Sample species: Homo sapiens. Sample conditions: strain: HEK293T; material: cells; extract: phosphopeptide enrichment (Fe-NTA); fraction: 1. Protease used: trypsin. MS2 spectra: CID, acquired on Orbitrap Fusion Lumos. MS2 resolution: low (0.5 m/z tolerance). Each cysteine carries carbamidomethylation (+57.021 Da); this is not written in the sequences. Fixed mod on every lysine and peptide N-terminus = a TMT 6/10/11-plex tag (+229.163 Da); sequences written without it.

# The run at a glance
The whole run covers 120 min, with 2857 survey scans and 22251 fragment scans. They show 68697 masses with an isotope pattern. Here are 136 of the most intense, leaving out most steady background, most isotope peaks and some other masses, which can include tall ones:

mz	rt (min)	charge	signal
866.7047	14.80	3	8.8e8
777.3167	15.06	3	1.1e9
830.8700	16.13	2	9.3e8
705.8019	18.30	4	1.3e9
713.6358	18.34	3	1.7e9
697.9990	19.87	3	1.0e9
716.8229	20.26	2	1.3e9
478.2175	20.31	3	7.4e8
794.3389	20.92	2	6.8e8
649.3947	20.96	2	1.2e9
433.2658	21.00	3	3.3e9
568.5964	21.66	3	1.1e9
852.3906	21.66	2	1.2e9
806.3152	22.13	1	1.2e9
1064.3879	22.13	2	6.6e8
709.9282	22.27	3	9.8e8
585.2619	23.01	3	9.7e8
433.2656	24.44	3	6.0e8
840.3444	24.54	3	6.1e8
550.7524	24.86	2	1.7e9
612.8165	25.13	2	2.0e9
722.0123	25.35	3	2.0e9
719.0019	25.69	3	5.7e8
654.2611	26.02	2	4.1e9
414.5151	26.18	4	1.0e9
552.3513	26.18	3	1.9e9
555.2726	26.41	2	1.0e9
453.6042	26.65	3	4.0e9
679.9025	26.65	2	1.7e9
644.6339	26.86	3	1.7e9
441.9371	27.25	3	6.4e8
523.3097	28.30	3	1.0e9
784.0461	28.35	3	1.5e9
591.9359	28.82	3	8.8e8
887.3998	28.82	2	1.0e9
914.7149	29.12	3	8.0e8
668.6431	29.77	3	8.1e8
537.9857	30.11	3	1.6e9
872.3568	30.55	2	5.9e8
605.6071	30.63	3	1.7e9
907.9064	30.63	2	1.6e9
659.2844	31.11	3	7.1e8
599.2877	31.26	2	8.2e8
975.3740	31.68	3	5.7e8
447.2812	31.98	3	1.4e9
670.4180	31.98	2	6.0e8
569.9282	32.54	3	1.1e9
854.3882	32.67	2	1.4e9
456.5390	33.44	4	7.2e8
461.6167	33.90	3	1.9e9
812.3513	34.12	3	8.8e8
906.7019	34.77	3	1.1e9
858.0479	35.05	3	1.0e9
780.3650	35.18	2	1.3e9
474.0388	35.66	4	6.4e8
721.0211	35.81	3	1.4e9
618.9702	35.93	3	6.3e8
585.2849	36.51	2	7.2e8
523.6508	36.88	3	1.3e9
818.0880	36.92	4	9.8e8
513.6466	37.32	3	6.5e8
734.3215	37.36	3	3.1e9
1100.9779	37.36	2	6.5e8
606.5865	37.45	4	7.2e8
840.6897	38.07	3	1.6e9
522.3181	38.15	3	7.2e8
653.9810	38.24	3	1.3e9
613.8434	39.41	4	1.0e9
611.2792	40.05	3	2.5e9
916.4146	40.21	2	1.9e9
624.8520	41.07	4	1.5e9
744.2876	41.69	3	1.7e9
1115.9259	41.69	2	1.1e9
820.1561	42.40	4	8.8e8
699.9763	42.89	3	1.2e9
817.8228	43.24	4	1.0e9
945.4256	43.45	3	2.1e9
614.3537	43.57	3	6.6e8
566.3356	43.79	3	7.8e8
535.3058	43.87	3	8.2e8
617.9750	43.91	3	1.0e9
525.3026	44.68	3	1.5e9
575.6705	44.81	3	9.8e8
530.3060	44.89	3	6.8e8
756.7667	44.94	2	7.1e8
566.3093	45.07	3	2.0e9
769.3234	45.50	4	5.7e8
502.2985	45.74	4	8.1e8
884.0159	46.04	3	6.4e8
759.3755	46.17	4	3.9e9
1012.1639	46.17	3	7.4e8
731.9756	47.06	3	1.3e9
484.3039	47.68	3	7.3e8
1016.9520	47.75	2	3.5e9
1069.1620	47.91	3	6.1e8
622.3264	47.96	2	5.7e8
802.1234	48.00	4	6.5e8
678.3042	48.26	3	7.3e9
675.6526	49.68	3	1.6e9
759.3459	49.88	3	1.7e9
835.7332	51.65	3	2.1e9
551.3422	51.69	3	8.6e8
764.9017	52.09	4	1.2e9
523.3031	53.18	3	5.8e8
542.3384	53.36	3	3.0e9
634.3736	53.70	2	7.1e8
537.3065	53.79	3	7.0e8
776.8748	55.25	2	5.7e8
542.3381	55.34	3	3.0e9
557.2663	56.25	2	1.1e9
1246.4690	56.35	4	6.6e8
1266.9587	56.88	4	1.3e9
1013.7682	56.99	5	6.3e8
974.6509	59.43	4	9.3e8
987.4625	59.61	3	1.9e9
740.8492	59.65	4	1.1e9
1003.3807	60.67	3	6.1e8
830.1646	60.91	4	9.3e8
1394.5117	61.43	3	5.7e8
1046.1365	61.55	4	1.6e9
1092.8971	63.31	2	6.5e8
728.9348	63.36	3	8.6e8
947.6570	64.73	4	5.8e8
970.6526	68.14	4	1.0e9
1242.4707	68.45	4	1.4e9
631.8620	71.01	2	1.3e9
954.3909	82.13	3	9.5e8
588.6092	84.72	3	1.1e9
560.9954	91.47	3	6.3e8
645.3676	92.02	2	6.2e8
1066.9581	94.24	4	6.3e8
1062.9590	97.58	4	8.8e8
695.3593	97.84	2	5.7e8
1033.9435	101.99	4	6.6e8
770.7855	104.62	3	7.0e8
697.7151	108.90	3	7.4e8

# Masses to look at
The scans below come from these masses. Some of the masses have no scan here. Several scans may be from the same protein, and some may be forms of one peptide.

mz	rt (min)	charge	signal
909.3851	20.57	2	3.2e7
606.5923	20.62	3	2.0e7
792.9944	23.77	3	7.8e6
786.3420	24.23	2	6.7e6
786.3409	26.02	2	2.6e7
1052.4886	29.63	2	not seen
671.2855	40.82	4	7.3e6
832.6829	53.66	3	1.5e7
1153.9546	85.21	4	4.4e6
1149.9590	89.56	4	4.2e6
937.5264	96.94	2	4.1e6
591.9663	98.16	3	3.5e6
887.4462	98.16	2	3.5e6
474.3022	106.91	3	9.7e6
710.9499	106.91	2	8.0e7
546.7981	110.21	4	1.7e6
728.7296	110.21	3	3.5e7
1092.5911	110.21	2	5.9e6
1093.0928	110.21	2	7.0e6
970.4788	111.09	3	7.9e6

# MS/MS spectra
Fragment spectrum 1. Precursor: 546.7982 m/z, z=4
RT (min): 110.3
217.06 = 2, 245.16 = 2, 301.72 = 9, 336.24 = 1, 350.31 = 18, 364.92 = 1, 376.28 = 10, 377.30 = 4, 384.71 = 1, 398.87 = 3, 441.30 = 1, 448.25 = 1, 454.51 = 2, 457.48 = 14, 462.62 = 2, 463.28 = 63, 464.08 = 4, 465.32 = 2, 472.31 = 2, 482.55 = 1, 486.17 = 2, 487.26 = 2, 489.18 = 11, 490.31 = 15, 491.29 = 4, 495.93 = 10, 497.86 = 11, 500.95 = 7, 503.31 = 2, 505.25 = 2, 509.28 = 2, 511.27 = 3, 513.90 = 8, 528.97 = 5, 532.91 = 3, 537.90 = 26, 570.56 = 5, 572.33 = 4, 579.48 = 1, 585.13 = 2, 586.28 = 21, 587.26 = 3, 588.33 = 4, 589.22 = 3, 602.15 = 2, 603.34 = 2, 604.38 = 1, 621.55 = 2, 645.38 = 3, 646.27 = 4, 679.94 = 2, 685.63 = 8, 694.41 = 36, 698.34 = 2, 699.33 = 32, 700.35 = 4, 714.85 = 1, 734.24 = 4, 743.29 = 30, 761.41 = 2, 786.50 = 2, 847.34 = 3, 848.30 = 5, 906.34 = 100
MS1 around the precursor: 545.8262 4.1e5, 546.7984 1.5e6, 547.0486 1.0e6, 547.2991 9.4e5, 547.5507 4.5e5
Peak annotations: 376.28 [y1]; 602.15 [y3]; 301.72 [y3 2+]; 457.48 [y6 2+]; 586.28 [b4]; 699.33 [b5]; 350.31 [b5 2+]; 679.94 [b11 2+]; 572.33 [y9-H3PO4 2+]; 513.90 [b8-H2O 2+]; 694.41 [y11-H3PO4 2+ or y10 2+]; 743.29 [y11 2+ or b13-H3PO4 2+]; 587.26 [b4 isotope]; 700.35 [b5 isotope]
Best candidate: SLGVLPFTLNSGS(+79.97)PEK
Estimated probability: 98%
Protein: Condensin-2 complex subunit D3 (NCAPD3, P42695)

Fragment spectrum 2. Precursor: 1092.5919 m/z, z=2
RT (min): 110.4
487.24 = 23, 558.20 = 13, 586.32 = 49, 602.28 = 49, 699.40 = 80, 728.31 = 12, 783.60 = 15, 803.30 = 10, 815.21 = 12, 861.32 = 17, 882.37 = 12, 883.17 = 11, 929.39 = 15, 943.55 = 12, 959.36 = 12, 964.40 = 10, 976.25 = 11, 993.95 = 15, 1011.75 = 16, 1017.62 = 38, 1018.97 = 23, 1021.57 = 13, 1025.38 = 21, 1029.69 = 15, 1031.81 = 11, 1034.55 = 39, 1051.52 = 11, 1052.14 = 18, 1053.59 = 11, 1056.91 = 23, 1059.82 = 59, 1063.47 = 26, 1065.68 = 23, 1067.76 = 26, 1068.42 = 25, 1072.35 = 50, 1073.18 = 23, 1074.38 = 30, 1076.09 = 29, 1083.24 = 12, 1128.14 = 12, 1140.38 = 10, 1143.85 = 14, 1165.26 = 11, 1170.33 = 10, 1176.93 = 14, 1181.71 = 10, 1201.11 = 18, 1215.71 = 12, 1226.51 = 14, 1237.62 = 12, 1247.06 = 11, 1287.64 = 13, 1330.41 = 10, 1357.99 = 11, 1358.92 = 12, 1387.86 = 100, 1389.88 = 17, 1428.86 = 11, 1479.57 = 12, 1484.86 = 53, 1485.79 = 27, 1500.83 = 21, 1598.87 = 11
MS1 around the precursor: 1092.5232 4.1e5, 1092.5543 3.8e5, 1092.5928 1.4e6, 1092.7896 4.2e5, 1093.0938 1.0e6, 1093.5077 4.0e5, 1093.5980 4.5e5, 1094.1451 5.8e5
The same neutral mass as scan 1, in a different charge state and at about the same time. Shared peaks include that scan's b4, b5 and y3.
Peak annotations: 602.28 [y3]; 1140.38 [y8]; 1598.87 [y12]; 487.24 [b3]; 586.32 [b4]; 699.40 [b5]; 943.55 [b7]; 728.31 [y5-H3PO4]; 929.39 [y7-H3PO4]; 1500.83 [y12-H3PO4]; 1484.86 [b13-H3PO4]
Best candidate: SLGVLPFTLNSGS(+79.97)PEK
Estimated probability: 95%
Protein: Condensin-2 complex subunit D3 (NCAPD3, P42695)

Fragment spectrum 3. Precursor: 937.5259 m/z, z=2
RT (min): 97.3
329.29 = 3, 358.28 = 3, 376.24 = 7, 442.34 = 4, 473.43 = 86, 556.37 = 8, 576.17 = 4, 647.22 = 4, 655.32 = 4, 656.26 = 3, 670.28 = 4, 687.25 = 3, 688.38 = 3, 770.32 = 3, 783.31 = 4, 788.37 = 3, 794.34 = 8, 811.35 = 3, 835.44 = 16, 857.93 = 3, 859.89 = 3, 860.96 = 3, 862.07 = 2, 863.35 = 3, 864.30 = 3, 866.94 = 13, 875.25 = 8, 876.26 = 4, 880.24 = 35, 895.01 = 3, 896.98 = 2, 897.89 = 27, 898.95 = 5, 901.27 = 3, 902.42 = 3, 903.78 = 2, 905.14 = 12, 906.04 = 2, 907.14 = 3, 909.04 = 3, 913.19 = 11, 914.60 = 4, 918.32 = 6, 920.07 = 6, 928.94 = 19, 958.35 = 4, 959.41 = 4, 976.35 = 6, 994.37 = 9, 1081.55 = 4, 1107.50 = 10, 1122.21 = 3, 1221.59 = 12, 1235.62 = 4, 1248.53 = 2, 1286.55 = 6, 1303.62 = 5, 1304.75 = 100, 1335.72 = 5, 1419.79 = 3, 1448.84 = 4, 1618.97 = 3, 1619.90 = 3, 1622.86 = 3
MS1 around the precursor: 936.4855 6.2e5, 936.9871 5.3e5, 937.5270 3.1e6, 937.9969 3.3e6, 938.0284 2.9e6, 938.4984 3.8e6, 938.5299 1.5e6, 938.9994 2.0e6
Peak annotations: 376.24 [y1]; 473.43 [y2]; 329.29 [b1]; 442.34 [b2]; 687.25 [b5]; 788.37 [b6]; 358.28 [y1-H2O]; 655.32 [y4-H3PO4]; 875.25 [y6-H3PO4]; 770.32 [b6-H2O]; 1303.62 [b11-H3PO4]; 876.26 [y6-H3PO4 isotope]
Best candidate: VISGTTLGYLS(+79.97)PK
Estimated probability: 99%
Protein: Double-stranded RNA-binding protein Staufen homolog 2 (STAU2, Q9NUL3)

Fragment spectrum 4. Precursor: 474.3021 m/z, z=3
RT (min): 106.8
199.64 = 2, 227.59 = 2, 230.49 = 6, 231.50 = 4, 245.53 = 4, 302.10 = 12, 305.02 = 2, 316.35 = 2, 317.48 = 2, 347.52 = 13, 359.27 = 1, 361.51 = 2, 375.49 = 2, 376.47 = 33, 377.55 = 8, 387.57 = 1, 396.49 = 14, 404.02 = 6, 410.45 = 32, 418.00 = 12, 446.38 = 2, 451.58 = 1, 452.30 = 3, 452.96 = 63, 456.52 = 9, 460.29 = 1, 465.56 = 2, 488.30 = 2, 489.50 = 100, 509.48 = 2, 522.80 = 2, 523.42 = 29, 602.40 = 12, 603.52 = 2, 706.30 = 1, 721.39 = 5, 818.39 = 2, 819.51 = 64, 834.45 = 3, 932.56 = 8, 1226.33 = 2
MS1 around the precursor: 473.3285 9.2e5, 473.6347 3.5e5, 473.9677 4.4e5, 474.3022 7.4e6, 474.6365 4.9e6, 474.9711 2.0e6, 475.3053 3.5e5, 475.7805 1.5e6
Peak annotations: 376.47 [y1]; 489.50 [y2]; 245.53 [y2 2+]; 602.40 [y3]; 302.10 [y3 2+]; 819.51 [b5]; 410.45 [b5 2+]; 932.56 [b6]; 523.42 [b7 2+]; 721.39 [b5-H3PO4]; 361.51 [b5-H3PO4 2+]; 834.45 [b6-H3PO4]; 418.00 [b6-H3PO4 2+]; 377.55 [y1 isotope]; 603.52 [y3 isotope]
Best candidate: VLS(+79.97)PLIIK
Estimated probability: 98%
Protein: E3 ubiquitin-protein ligase RNF169 (RNF169, Q8NCN4)

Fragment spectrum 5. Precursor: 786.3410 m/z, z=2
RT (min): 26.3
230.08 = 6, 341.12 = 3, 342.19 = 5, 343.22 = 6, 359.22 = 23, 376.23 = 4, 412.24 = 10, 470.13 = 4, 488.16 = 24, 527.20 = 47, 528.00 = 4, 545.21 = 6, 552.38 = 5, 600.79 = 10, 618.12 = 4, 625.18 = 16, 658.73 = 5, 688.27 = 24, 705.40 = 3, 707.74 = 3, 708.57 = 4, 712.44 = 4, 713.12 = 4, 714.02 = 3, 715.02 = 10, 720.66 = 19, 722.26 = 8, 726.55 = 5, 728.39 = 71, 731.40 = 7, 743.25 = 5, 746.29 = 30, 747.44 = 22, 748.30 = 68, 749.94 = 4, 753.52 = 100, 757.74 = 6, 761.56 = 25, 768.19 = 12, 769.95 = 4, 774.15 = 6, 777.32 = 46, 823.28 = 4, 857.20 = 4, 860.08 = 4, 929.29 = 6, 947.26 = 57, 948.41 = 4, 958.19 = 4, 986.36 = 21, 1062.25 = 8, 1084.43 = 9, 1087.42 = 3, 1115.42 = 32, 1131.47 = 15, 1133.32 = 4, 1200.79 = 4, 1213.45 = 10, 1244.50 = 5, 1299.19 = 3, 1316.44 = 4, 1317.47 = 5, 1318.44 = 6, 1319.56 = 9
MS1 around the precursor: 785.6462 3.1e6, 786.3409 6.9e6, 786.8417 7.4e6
Peak annotations: 359.22 [y3]; 488.16 [y4]; 731.40 [y6]; 947.26 [y8]; 1062.25 [y9]; 343.22 [b1]; 625.18 [b3]; 1084.43 [b7]; 1213.45 [b8]; 341.12 [y3-H2O]; 342.19 [y3-NH3]; 470.13 [y4-H2O]; 713.12 [y6-H2O]; 929.29 [y8-H2O]; 1131.47 [y10-H3PO4]; 412.24 [b2-H3PO4]; 527.20 [b3-H3PO4]; 743.25 [b5-H3PO4]; 823.28 [b5-H2O]; 857.20 [b6-H3PO4]; 986.36 [b7-H3PO4]; 1115.42 [b8-H3PO4]; 777.32 [prec-H2O 2+]; 948.41 [y8 isotope]
Best candidate: LS(+79.97)DSENEEPSR
Estimated probability: 99%
Protein: E3 ubiquitin-protein ligase RNF169 (RNF169, Q8NCN4)

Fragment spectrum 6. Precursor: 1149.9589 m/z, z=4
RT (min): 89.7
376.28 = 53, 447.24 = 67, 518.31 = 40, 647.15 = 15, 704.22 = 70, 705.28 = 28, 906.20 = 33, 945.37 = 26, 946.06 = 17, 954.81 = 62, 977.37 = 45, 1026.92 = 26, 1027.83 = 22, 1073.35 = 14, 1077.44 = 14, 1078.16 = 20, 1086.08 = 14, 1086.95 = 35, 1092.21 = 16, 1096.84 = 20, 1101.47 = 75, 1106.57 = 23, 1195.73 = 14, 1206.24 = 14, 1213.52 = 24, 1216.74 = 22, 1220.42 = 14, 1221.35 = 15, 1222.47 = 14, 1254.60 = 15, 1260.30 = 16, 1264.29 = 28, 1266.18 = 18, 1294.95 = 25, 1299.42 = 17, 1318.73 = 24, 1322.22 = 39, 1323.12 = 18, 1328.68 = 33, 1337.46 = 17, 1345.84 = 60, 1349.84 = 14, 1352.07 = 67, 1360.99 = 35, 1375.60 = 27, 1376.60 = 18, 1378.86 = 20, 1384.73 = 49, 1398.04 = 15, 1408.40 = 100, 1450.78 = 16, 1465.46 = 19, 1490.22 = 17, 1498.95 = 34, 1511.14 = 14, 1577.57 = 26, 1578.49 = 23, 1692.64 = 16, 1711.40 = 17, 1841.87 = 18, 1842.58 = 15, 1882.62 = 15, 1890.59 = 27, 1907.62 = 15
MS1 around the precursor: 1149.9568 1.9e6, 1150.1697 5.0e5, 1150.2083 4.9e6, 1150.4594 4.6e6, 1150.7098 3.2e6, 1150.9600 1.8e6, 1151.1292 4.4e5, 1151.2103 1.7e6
Peak annotations: 376.28 [y1]; 447.24 [y2]; 518.31 [y3]; 704.22 [y5]; 1101.47 [y18 2+]; 1213.52 [y20 2+]; 1264.29 [y21 2+]; 1345.84 [y22 2+]; 906.20 [b6]; 977.37 [b7]; 1220.42 [b9]; 1577.57 [b12]; 1692.64 [b13]; 1907.62 [b15]; 1498.95 [b25 2+]; 1711.40 [b28 2+]; 1073.35 [b8-H2O]; 1841.87 [b31-H3PO4 2+]; 1890.59 [b31 2+ or b15-NH3]; 705.28 [y5 isotope]; 1578.49 [b12 isotope]
Best candidate: EDEDGMANEDELDNTYTGS(+79.97)GDEDALS(+79.97)EEDDELGEAAK
Estimated probability: 25%
Runners-up: EDEDGMANEDELDNT(+79.97)YTGSGDEDALS(+79.97)EEDDELGEAAK [25%]; EDEDGMANEDELDNT(+79.97)YTGS(+79.97)GDEDALSEEDDELGEAAK [15%]; EDEDGMANEDELDNTYT(+79.97)GSGDEDALS(+79.97)EEDDELGEAAK [10%]
Protein: Terminal uridylyltransferase 7 (TUT7, Q5VYS8), if the peptide is right

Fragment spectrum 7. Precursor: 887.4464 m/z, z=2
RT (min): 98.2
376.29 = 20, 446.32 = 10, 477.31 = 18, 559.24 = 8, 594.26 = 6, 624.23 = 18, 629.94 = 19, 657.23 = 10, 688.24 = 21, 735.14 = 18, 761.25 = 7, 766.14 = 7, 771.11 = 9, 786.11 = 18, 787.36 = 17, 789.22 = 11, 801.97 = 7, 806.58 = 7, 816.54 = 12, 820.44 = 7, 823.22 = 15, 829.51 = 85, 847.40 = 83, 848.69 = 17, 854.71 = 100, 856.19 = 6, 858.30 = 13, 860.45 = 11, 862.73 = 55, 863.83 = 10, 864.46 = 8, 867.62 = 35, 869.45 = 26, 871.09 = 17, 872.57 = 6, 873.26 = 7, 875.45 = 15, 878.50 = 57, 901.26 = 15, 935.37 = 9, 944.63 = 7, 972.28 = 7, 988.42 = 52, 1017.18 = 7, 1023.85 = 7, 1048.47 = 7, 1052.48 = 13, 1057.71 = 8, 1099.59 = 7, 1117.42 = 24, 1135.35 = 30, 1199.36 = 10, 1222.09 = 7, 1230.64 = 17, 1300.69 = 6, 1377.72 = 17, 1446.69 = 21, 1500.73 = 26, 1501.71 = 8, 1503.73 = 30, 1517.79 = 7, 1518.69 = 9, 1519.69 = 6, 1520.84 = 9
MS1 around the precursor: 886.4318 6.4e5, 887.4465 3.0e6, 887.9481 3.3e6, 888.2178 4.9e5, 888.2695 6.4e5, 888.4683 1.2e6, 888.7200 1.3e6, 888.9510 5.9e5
Peak annotations: 376.29 [y1]; 477.31 [y2]; 624.23 [y3]; 901.26 [y5]; 988.42 [y6]; 1117.42 [y7]; 1230.64 [y8]; 1377.72 [y9]; 657.23 [b3]; 786.11 [b4]; 873.26 [b5]; 1099.59 [y7-H2O]; 446.32 [b2-H3PO4]; 559.24 [b3-H3PO4]; 688.24 [b4-H3PO4]; 1052.48 [b7-H3PO4]; 1199.36 [b8-H3PO4]; 1300.69 [b9-H3PO4]; 878.50 [prec-H2O 2+]
Best candidate: S(+79.97)FLESNYFTK
Estimated probability: 99%
Protein: Zinc finger C3H1 domain-containing protein (ZFC3H1, O60293)

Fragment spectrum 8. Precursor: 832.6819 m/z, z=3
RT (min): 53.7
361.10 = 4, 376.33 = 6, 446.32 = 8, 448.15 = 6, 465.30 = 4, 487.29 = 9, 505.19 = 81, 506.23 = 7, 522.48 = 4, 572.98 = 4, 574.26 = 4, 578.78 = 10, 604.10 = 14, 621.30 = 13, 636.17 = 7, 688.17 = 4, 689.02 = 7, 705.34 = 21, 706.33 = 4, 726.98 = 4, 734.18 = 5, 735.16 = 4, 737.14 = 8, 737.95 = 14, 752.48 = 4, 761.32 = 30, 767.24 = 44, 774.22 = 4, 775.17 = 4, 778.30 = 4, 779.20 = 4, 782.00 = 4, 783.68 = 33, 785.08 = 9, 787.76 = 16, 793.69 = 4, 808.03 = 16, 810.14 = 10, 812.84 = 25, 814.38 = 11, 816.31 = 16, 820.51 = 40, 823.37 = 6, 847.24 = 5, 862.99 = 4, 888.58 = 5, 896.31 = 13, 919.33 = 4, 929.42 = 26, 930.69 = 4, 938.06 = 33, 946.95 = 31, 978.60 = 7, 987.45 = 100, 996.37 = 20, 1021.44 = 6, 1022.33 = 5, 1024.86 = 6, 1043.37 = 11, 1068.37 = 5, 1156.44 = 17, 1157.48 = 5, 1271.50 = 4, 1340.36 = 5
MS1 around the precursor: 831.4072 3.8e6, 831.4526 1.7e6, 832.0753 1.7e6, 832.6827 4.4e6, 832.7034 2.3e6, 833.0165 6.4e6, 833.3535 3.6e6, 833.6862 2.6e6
Peak annotations: 361.10 [y3]; 448.15 [y4]; 505.19 [y5]; 604.10 [y6]; 705.34 [y7]; 1340.36 [y12]; 816.31 [b6]; 929.42 [b7]; 1043.37 [b8]; 1156.44 [b9]; 578.78 [b9 2+]; 1271.50 [b10]; 946.95 [b15 2+]; 996.37 [b16 2+]; 1024.86 [b17 2+]; 1068.37 [b18 2+]; 487.29 [y5-H2O]; 847.24 [b14-H3PO4 2+]; 938.06 [b15-H2O 2+]; 987.45 [b16-H2O 2+]; 446.32 [y9 2+ or b2]; 896.31 [b14 2+ or y16-H2O 2+]; 506.23 [y5 isotope]; 706.33 [y7 isotope]; 1157.48 [b9 isotope]
Best candidate: SEPSGEINIDS(+79.97)S(+79.97)GETVGSGER
Estimated probability: 98%
Protein: Condensin-2 complex subunit D3 (NCAPD3, P42695)

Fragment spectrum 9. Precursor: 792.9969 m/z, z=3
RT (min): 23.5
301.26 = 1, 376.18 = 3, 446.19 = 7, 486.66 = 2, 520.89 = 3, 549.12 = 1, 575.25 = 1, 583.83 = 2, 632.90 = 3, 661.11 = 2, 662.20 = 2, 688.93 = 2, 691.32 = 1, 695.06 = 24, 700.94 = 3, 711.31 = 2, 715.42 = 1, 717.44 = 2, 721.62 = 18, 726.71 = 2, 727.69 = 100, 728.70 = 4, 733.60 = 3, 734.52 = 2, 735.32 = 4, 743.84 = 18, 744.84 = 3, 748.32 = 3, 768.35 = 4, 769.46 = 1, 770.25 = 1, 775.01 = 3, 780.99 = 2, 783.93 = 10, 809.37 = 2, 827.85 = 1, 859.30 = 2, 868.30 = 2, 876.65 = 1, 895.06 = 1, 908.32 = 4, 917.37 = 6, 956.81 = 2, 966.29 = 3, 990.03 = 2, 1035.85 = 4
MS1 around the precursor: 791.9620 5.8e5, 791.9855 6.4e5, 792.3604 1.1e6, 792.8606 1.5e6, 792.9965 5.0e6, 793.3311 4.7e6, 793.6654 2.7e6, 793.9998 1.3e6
Peak annotations: 446.19 [y4]; 662.20 [y6]; 520.89 [b6-H3PO4 2+]; 632.90 [b8-H3PO4 2+]; 809.37 [b11-H3PO4 2+]; 695.06 [y12-H2O 2+ or y12-NH3 2+]
Best candidate: APESKS(+79.97)GS(+79.97)GS(+79.97)ESEPSSR
Estimated probability: 55%
Runners-up: APES(+79.97)KSGS(+79.97)GS(+79.97)ESEPSSR [25%]
Protein: Segment polarity protein dishevelled homolog DVL-2 (DVL2, O14641), if the peptide is right

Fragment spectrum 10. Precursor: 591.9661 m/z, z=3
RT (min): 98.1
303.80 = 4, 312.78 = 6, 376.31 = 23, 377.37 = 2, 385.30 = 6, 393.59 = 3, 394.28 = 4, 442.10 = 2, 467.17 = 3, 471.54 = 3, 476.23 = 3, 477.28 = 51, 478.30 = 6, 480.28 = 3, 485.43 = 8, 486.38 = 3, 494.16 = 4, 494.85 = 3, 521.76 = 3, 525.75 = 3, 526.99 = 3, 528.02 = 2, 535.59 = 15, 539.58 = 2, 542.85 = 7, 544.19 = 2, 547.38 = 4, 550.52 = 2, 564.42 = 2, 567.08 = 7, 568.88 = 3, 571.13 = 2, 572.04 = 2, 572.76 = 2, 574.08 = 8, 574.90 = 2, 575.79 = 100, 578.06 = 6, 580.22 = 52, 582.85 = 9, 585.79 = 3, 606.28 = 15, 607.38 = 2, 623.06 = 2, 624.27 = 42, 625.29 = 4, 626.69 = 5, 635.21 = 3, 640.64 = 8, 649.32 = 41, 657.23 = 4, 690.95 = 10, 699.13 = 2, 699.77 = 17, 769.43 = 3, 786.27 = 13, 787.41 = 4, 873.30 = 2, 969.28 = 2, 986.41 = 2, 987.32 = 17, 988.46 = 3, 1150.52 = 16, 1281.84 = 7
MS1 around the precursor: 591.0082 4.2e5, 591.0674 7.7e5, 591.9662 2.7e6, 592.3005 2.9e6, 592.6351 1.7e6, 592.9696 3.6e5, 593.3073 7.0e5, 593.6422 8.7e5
The same neutral mass as scan 7, in a different charge state and at about the same time. Shared peaks include scan 7's b3, b4, b5, y1, y2 and y3.
Peak annotations: 376.31 [y1]; 477.28 [y2]; 624.27 [y3]; 312.78 [y3 2+]; 544.19 [b2]; 657.23 [b3]; 786.27 [b4]; 873.30 [b5]; 987.32 [b6]; 494.16 [b6 2+]; 1150.52 [b7]; 575.79 [b7 2+]; 649.32 [b8 2+]; 699.77 [b9 2+]; 606.28 [y3-H2O]; 769.43 [y4-H2O]; 690.95 [b9-H2O 2+]; 640.64 [b8-H2O 2+ or b8-NH3 2+]; 377.37 [y1 isotope]; 478.30 [y2 isotope]; 607.38 [y3-H2O isotope]; 625.29 [y3 isotope]
Best candidate: S(+79.97)FLESNYFTK
Estimated probability: 99%
Protein: Zinc finger C3H1 domain-containing protein (ZFC3H1, O60293)

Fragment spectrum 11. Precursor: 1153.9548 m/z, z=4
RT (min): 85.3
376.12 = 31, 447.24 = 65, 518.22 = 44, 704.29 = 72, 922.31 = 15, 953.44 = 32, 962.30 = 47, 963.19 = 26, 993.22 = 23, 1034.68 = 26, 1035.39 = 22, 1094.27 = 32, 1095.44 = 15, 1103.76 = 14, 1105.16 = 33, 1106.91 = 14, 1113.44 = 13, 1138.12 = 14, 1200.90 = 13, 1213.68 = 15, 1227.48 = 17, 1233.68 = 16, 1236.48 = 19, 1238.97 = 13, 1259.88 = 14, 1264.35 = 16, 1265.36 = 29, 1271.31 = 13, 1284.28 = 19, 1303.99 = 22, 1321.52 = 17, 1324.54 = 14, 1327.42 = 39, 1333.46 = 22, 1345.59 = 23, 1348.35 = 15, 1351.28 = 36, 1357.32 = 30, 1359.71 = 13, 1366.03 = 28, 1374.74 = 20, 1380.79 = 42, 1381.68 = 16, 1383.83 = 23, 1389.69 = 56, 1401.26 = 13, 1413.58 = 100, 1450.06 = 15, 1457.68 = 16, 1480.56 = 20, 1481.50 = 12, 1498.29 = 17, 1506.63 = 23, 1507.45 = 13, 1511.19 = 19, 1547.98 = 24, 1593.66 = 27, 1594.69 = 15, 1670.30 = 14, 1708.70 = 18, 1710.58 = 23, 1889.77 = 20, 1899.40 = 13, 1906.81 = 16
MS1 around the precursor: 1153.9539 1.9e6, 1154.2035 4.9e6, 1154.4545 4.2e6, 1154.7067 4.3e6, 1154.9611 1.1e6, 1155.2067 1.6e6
Peak annotations: 376.12 [y1]; 447.24 [y2]; 518.22 [y3]; 704.29 [y5]; 1213.68 [y20 2+]; 1264.35 [y21 2+]; 1345.59 [y22 2+]; 922.31 [b6]; 993.22 [b7]; 1236.48 [b9]; 1351.28 [b10]; 1480.56 [b11]; 1593.66 [b12]; 1708.70 [b13]; 962.30 [b15 2+]; 1094.27 [b17 2+]; 1357.32 [b22 2+]; 1450.06 [b24 2+]; 1506.63 [b25 2+]; 1899.40 [y33-H3PO4 2+]; 1333.46 [b10-H2O]; 1401.26 [b24-H3PO4 2+]; 1457.68 [b25-H3PO4 2+]; 1670.30 [b28-H3PO4 2+]; 1889.77 [b31-H2O 2+]; 1481.50 [b11 isotope]; 1594.69 [b12 isotope]
Best candidate: EDEDGM(+15.99)ANEDELDNTYTGS(+79.97)GDEDALS(+79.97)EEDDELGEAAK
Estimated probability: 65%
Runners-up: EDEDGM(+15.99)ANEDELDNTYT(+79.97)GSGDEDALS(+79.97)EEDDELGEAAK [15%]
Protein: Terminal uridylyltransferase 7 (TUT7, Q5VYS8), if the peptide is right

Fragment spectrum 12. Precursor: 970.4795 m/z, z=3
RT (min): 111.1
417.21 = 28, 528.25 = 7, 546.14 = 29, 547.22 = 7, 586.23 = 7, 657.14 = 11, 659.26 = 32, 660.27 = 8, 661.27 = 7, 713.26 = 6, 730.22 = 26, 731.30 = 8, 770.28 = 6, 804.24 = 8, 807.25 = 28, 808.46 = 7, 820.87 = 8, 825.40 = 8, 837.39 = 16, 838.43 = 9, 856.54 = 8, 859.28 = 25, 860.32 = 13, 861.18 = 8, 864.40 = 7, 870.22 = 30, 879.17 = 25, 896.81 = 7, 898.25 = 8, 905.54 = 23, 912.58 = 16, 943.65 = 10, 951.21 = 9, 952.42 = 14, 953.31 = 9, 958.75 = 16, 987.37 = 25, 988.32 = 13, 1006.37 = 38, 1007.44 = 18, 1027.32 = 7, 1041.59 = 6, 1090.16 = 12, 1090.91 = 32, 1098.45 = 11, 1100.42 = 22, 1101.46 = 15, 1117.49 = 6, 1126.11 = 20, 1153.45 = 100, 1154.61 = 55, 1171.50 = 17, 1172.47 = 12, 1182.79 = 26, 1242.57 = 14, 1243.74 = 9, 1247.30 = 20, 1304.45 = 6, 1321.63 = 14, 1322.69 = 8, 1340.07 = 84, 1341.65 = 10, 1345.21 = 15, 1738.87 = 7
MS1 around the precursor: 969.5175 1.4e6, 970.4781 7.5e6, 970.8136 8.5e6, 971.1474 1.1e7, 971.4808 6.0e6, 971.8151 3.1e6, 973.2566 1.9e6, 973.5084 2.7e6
Peak annotations: 417.21 [y4]; 546.14 [y5]; 659.26 [y6]; 730.22 [y7]; 859.28 [y8]; 987.37 [y9]; 1100.42 [y10]; 1171.50 [y11]; 586.23 [y11 2+]; 1242.57 [y12]; 657.14 [y13 2+]; 879.17 [y18 2+]; 952.42 [y19 2+]; 807.25 [b5]; 864.40 [b6]; 1006.37 [b8]; 1153.45 [b9]; 1321.63 [b11]; 870.22 [b16 2+]; 905.54 [b17 2+]; 1090.91 [b20 2+]; 1126.11 [b21 2+]; 1182.79 [b22 2+]; 1247.30 [b23 2+]; 1340.07 [b25 2+]; 713.26 [y7-NH3]; 837.39 [b7-H3PO4]; 825.40 [b15-H2O 2+]; 820.87 [b16-H3PO4 2+]; 856.54 [b17-H3PO4 2+]; 1041.59 [b20-H3PO4 2+]; 547.22 [y5 isotope]; 660.27 [y6 isotope]; 731.30 [y7 isotope]; 838.43 [b7-H3PO4 isotope]; 860.32 [y8 isotope]; 988.32 [y9 isotope]; 1007.44 [b8 isotope]; 1101.46 [y10 isotope]; 1154.61 [b9 isotope]; 1172.47 [y11 isotope]; 1243.74 [y12 isotope]; 1322.69 [b11 isotope]
Best candidate: PSS(+79.97)LLGAAM(+15.99)PASTSAAALQEALENAGR
Estimated probability: 50%
Runners-up: PS(+79.97)SLLGAAM(+15.99)PASTSAAALQEALENAGR [50%]
Protein: Nuclear pore complex protein Nup155 (NUP155, O75694)

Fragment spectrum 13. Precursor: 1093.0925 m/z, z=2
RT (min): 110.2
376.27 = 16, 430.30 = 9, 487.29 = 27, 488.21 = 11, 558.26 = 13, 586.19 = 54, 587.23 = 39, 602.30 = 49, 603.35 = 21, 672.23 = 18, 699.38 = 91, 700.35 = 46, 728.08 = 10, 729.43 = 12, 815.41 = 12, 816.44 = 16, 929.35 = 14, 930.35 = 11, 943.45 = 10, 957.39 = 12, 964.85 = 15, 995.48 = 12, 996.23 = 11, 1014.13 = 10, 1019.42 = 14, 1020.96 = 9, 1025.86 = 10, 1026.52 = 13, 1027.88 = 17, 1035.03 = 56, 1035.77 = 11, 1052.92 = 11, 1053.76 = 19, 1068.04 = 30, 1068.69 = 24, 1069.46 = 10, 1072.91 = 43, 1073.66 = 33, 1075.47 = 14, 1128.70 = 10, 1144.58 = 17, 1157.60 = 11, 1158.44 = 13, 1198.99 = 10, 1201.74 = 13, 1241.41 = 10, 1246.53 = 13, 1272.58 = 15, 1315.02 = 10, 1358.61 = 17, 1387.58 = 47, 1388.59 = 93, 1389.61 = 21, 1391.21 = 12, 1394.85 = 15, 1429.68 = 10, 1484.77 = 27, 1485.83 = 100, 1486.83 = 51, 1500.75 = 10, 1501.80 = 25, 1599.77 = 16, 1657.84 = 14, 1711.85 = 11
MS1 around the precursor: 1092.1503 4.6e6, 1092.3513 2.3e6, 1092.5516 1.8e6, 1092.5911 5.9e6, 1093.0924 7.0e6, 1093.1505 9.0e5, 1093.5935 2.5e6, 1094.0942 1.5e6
Peak annotations: 376.27 [y1]; 602.30 [y3]; 1241.41 [y9]; 1388.59 [y10]; 1485.83 [y11]; 430.30 [b2]; 487.29 [b3]; 586.19 [b4]; 699.38 [b5]; 943.45 [b7]; 1157.60 [b9]; 1358.61 [b11]; 815.41 [y6-H3PO4]; 929.35 [y7-H3PO4]; 1387.58 [y11-H3PO4]; 1500.75 [y12-H3PO4]; 1599.77 [y13-H3PO4]; 1026.52 [b8-H2O]; 1484.77 [b13-H3PO4]; 558.26 [a4]; 488.21 [b3 isotope]; 603.35 [y3 isotope]; 700.35 [b5 isotope]; 930.35 [y7-H3PO4 isotope]; 1389.61 [y10 isotope]; 1486.83 [y11 isotope]
Best candidate: SLGVLPFTLNSGS(+79.97)PEK as its M+1 isotope
Estimated probability: 90%
Runners-up: SLGVLPFTLN(+0.98)SGS(+79.97)PEK [10%]
Protein: Condensin-2 complex subunit D3 (NCAPD3, P42695)

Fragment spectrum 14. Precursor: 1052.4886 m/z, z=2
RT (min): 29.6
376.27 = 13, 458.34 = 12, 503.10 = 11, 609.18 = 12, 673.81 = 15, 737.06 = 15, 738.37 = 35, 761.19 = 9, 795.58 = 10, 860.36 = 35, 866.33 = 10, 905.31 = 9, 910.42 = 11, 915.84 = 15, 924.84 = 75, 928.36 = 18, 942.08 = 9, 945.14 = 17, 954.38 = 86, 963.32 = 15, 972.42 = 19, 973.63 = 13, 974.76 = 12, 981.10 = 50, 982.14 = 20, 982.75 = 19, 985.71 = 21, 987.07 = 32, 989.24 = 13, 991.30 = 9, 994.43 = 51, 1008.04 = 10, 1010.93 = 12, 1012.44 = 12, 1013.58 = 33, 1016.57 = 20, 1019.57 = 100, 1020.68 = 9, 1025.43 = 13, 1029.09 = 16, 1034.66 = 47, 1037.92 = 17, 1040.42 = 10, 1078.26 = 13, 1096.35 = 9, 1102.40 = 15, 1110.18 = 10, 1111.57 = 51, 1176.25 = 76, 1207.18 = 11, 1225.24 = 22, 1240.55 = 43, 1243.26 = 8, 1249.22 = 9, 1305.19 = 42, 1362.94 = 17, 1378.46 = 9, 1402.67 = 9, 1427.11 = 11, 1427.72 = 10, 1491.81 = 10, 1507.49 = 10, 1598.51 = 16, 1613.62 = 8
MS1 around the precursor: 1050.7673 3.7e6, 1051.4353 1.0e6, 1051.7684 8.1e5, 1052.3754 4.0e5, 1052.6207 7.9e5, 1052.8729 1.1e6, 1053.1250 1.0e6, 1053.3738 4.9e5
Peak annotations: 376.27 [y1]; 928.36 [y6]; 1402.67 [y10]; 1176.25 [b8]; 1305.19 [b9]; 910.42 [y6-H2O]; 1025.43 [y7-H2O]; 963.32 [b7-H3PO4]; 1078.26 [b8-H3PO4]
Best candidate: AAS(+79.97)YTEEDENHTAK
Estimated probability: 75%
Runners-up: AASYT(+79.97)EEDENHTAK [5%]; AASYTEEDENHT(+79.97)AK [5%]
Protein: Desmoglein-2 (DSG2, Q14126)

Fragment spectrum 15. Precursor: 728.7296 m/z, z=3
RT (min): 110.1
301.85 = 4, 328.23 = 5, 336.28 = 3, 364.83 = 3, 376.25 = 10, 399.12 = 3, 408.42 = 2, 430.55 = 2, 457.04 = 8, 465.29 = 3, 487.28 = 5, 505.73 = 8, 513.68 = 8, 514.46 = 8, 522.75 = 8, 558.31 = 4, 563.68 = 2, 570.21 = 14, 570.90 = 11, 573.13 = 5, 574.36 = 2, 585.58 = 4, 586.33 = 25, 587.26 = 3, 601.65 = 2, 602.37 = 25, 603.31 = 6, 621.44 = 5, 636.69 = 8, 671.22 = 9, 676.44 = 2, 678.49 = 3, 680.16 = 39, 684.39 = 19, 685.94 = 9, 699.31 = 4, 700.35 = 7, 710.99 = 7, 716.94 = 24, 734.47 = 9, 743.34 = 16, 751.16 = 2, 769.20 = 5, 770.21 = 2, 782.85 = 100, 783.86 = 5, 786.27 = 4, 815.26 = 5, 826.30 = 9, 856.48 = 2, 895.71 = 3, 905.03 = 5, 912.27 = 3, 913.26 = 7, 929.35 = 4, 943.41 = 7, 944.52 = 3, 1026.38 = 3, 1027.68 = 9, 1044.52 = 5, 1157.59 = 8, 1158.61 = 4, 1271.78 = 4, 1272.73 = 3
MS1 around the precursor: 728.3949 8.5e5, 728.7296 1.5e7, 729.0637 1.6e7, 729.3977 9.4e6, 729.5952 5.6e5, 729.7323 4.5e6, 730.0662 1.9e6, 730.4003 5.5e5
Same neutral mass as scan 2, in a different charge state and at about the same time. Shared peaks include that scan's b4, b7 and y3.
Peak annotations: 376.25 [y1]; 602.37 [y3]; 769.20 [y4]; 826.30 [y5]; 913.26 [y6]; 457.04 [y6 2+]; 1027.68 [y7]; 570.90 [y8 2+]; 621.44 [y9 2+]; 586.33 [b4]; 943.41 [b7]; 1044.52 [b8]; 522.75 [b8 2+]; 1157.59 [b9]; 1271.78 [b10]; 636.69 [b10 2+]; 680.16 [b11 2+]; 905.03 [b15 2+]; 336.28 [y4-H3PO4 2+]; 364.83 [y5-H3PO4 2+]; 815.26 [y6-H3PO4]; 408.42 [y6-H3PO4 2+]; 929.35 [y7-H3PO4]; 465.29 [y7-H3PO4 2+]; 685.94 [y10-H2O 2+]; 734.47 [y11-H2O 2+]; 513.68 [b8-H2O 2+]; 782.85 [b13-H2O 2+]; 671.22 [y4-H3PO4 or b11-H2O 2+]; 743.34 [y11 2+ or b13-H3PO4 2+]; 587.26 [b4 isotope]; 603.31 [y3 isotope]; 770.21 [y4 isotope]; 944.52 [b7 isotope]; 1158.61 [b9 isotope]; 1272.73 [b10 isotope]
Best candidate: SLGVLPFTLNSGS(+79.97)PEK
Estimated probability: 99%
Protein: Condensin-2 complex subunit D3 (NCAPD3, P42695)

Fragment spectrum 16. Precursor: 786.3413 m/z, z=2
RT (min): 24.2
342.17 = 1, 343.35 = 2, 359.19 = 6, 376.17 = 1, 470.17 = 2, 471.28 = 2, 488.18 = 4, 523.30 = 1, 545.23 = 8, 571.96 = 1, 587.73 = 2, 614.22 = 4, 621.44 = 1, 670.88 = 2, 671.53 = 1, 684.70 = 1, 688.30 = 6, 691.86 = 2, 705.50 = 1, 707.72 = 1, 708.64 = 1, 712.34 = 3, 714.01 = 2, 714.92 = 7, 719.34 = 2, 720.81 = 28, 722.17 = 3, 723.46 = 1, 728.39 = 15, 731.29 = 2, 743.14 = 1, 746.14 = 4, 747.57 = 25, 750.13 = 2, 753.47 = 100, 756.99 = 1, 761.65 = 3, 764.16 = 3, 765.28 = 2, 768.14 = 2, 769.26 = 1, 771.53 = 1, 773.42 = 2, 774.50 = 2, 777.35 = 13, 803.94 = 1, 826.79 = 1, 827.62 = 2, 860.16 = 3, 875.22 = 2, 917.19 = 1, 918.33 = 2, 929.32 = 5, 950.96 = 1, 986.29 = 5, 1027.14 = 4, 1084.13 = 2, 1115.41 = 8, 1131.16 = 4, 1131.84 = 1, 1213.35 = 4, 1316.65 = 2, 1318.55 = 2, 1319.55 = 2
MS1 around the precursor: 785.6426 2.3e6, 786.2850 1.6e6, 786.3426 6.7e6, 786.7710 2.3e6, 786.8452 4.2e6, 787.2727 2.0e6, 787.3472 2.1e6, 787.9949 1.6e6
The same precursor as scan 5, but 2 min earlier. A modification may sit on another residue here, which would move the fragments between the two sites. The peaks in common include scan 5's b8, y3 and y4.
Peak annotations: 359.19 [y3]; 488.18 [y4]; 860.16 [y7]; 1027.14 [y8]; 545.23 [b3]; 712.34 [b4]; 1213.35 [b8]; 929.32 [y8-H3PO4]; 614.22 [b4-H3PO4]; 986.29 [b7-H3PO4]; 1115.41 [b8-H3PO4]; 777.35 [prec-H2O 2+]
Best candidate: LSDS(+79.97)ENEEPSR
Estimated probability: 99%
Protein: E3 ubiquitin-protein ligase RNF169 (RNF169, Q8NCN4)

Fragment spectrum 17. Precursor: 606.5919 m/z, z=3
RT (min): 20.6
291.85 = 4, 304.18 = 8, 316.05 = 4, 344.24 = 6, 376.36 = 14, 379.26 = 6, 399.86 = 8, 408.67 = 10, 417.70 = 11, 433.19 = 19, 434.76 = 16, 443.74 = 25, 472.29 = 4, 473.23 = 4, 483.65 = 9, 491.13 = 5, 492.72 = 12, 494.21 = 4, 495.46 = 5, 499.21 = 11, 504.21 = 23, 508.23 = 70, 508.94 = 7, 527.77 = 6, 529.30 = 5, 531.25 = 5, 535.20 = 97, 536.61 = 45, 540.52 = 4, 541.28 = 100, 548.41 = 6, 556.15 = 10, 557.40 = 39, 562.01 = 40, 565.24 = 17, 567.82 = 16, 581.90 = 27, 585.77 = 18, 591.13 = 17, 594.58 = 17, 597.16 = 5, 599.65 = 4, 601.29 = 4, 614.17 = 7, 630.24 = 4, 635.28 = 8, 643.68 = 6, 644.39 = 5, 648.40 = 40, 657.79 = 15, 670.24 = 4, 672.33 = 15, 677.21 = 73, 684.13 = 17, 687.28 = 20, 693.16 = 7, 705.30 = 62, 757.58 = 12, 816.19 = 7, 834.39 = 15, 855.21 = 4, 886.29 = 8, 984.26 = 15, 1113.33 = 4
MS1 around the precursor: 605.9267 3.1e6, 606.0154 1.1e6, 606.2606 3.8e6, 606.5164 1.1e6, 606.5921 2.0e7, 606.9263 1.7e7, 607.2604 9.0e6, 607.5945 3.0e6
Peak annotations: 304.18 [y2]; 433.19 [y3]; 504.21 [y4]; 591.13 [y5]; 648.40 [y6]; 705.30 [y7]; 834.39 [y8]; 417.70 [y8 2+]; 472.29 [b2]; 601.29 [b3]; 855.21 [b5]; 984.26 [b6]; 492.72 [b6 2+]; 1113.33 [b7]; 557.40 [b7 2+]; 585.77 [b8 2+]; 614.17 [b9 2+]; 657.79 [b10 2+]; 630.24 [y6-H2O]; 687.28 [y7-H2O]; 344.24 [y7-H2O 2+]; 408.67 [y8-H2O 2+]; 508.23 [b7-H3PO4 2+]; 548.41 [b7-H2O 2+]; 536.61 [b8-H3PO4 2+]; 565.24 [b9-H3PO4 2+]; 644.39 [b11-H3PO4 2+]
Best candidate: ELES(+79.97)SEEGGSAEER
Estimated probability: 95%
Protein: Protein Njmu-R1 (C17orf75, Q9HAS0)

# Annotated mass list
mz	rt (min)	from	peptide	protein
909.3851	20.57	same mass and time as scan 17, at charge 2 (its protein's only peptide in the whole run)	ELES(+79.97)SEEGGSAEER	C17orf75 (rests on one peptide)
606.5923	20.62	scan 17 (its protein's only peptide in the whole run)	ELES(+79.97)SEEGGSAEER	C17orf75 (rests on one peptide)
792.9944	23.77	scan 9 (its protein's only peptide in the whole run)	APESKS(+79.97)GS(+79.97)GS(+79.97)ESEPSSR (uncertain)	DVL2, if the peptide is right (rests on one peptide)
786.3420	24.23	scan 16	LSDS(+79.97)ENEEPSR	RNF169
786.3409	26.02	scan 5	LS(+79.97)DSENEEPSR	RNF169
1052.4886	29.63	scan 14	AAS(+79.97)YTEEDENHTAK (site uncertain)	DSG2
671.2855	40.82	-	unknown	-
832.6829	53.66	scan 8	SEPSGEINIDS(+79.97)S(+79.97)GETVGSGER	NCAPD3
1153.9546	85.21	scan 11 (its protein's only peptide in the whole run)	EDEDGM(+15.99)ANEDELDNTYTGS(+79.97)GDEDALS(+79.97)EEDDELGEAAK (uncertain)	TUT7, if the peptide is right (rests on one peptide)
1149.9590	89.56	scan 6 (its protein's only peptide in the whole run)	EDEDGMANEDELDNTYTGS(+79.97)GDEDALS(+79.97)EEDDELGEAAK (only a guess)	TUT7, if the peptide is right (rests on one peptide)
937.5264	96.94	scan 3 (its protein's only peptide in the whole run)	VISGTTLGYLS(+79.97)PK	STAU2 (rests on one peptide)
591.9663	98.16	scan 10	S(+79.97)FLESNYFTK	ZFC3H1
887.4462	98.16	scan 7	S(+79.97)FLESNYFTK	ZFC3H1
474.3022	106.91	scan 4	VLS(+79.97)PLIIK	RNF169
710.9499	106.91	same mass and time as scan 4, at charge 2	VLS(+79.97)PLIIK	RNF169
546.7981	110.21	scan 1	SLGVLPFTLNSGS(+79.97)PEK	NCAPD3
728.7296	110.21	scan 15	SLGVLPFTLNSGS(+79.97)PEK	NCAPD3
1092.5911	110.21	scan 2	SLGVLPFTLNSGS(+79.97)PEK	NCAPD3
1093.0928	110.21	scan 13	SLGVLPFTLNSGS(+79.97)PEK as its M+1 isotope	NCAPD3
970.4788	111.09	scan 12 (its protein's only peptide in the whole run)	PSS(+79.97)LLGAAM(+15.99)PASTSAAALQEALENAGR (site uncertain)	NUP155 (rests on one peptide)

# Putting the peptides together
- Scans 1, 2, 8, 13 and 15: 2 peptides of Condensin-2 complex subunit D3 (NCAPD3, P42695). These scans cover residues 520-540 and 1372-1387 of its 1498 residues.
- Scans 4, 5 and 16: 2 peptides of E3 ubiquitin-protein ligase RNF169 (RNF169, Q8NCN4). These scans cover residues 246-256 and 401-408 of its 708 residues.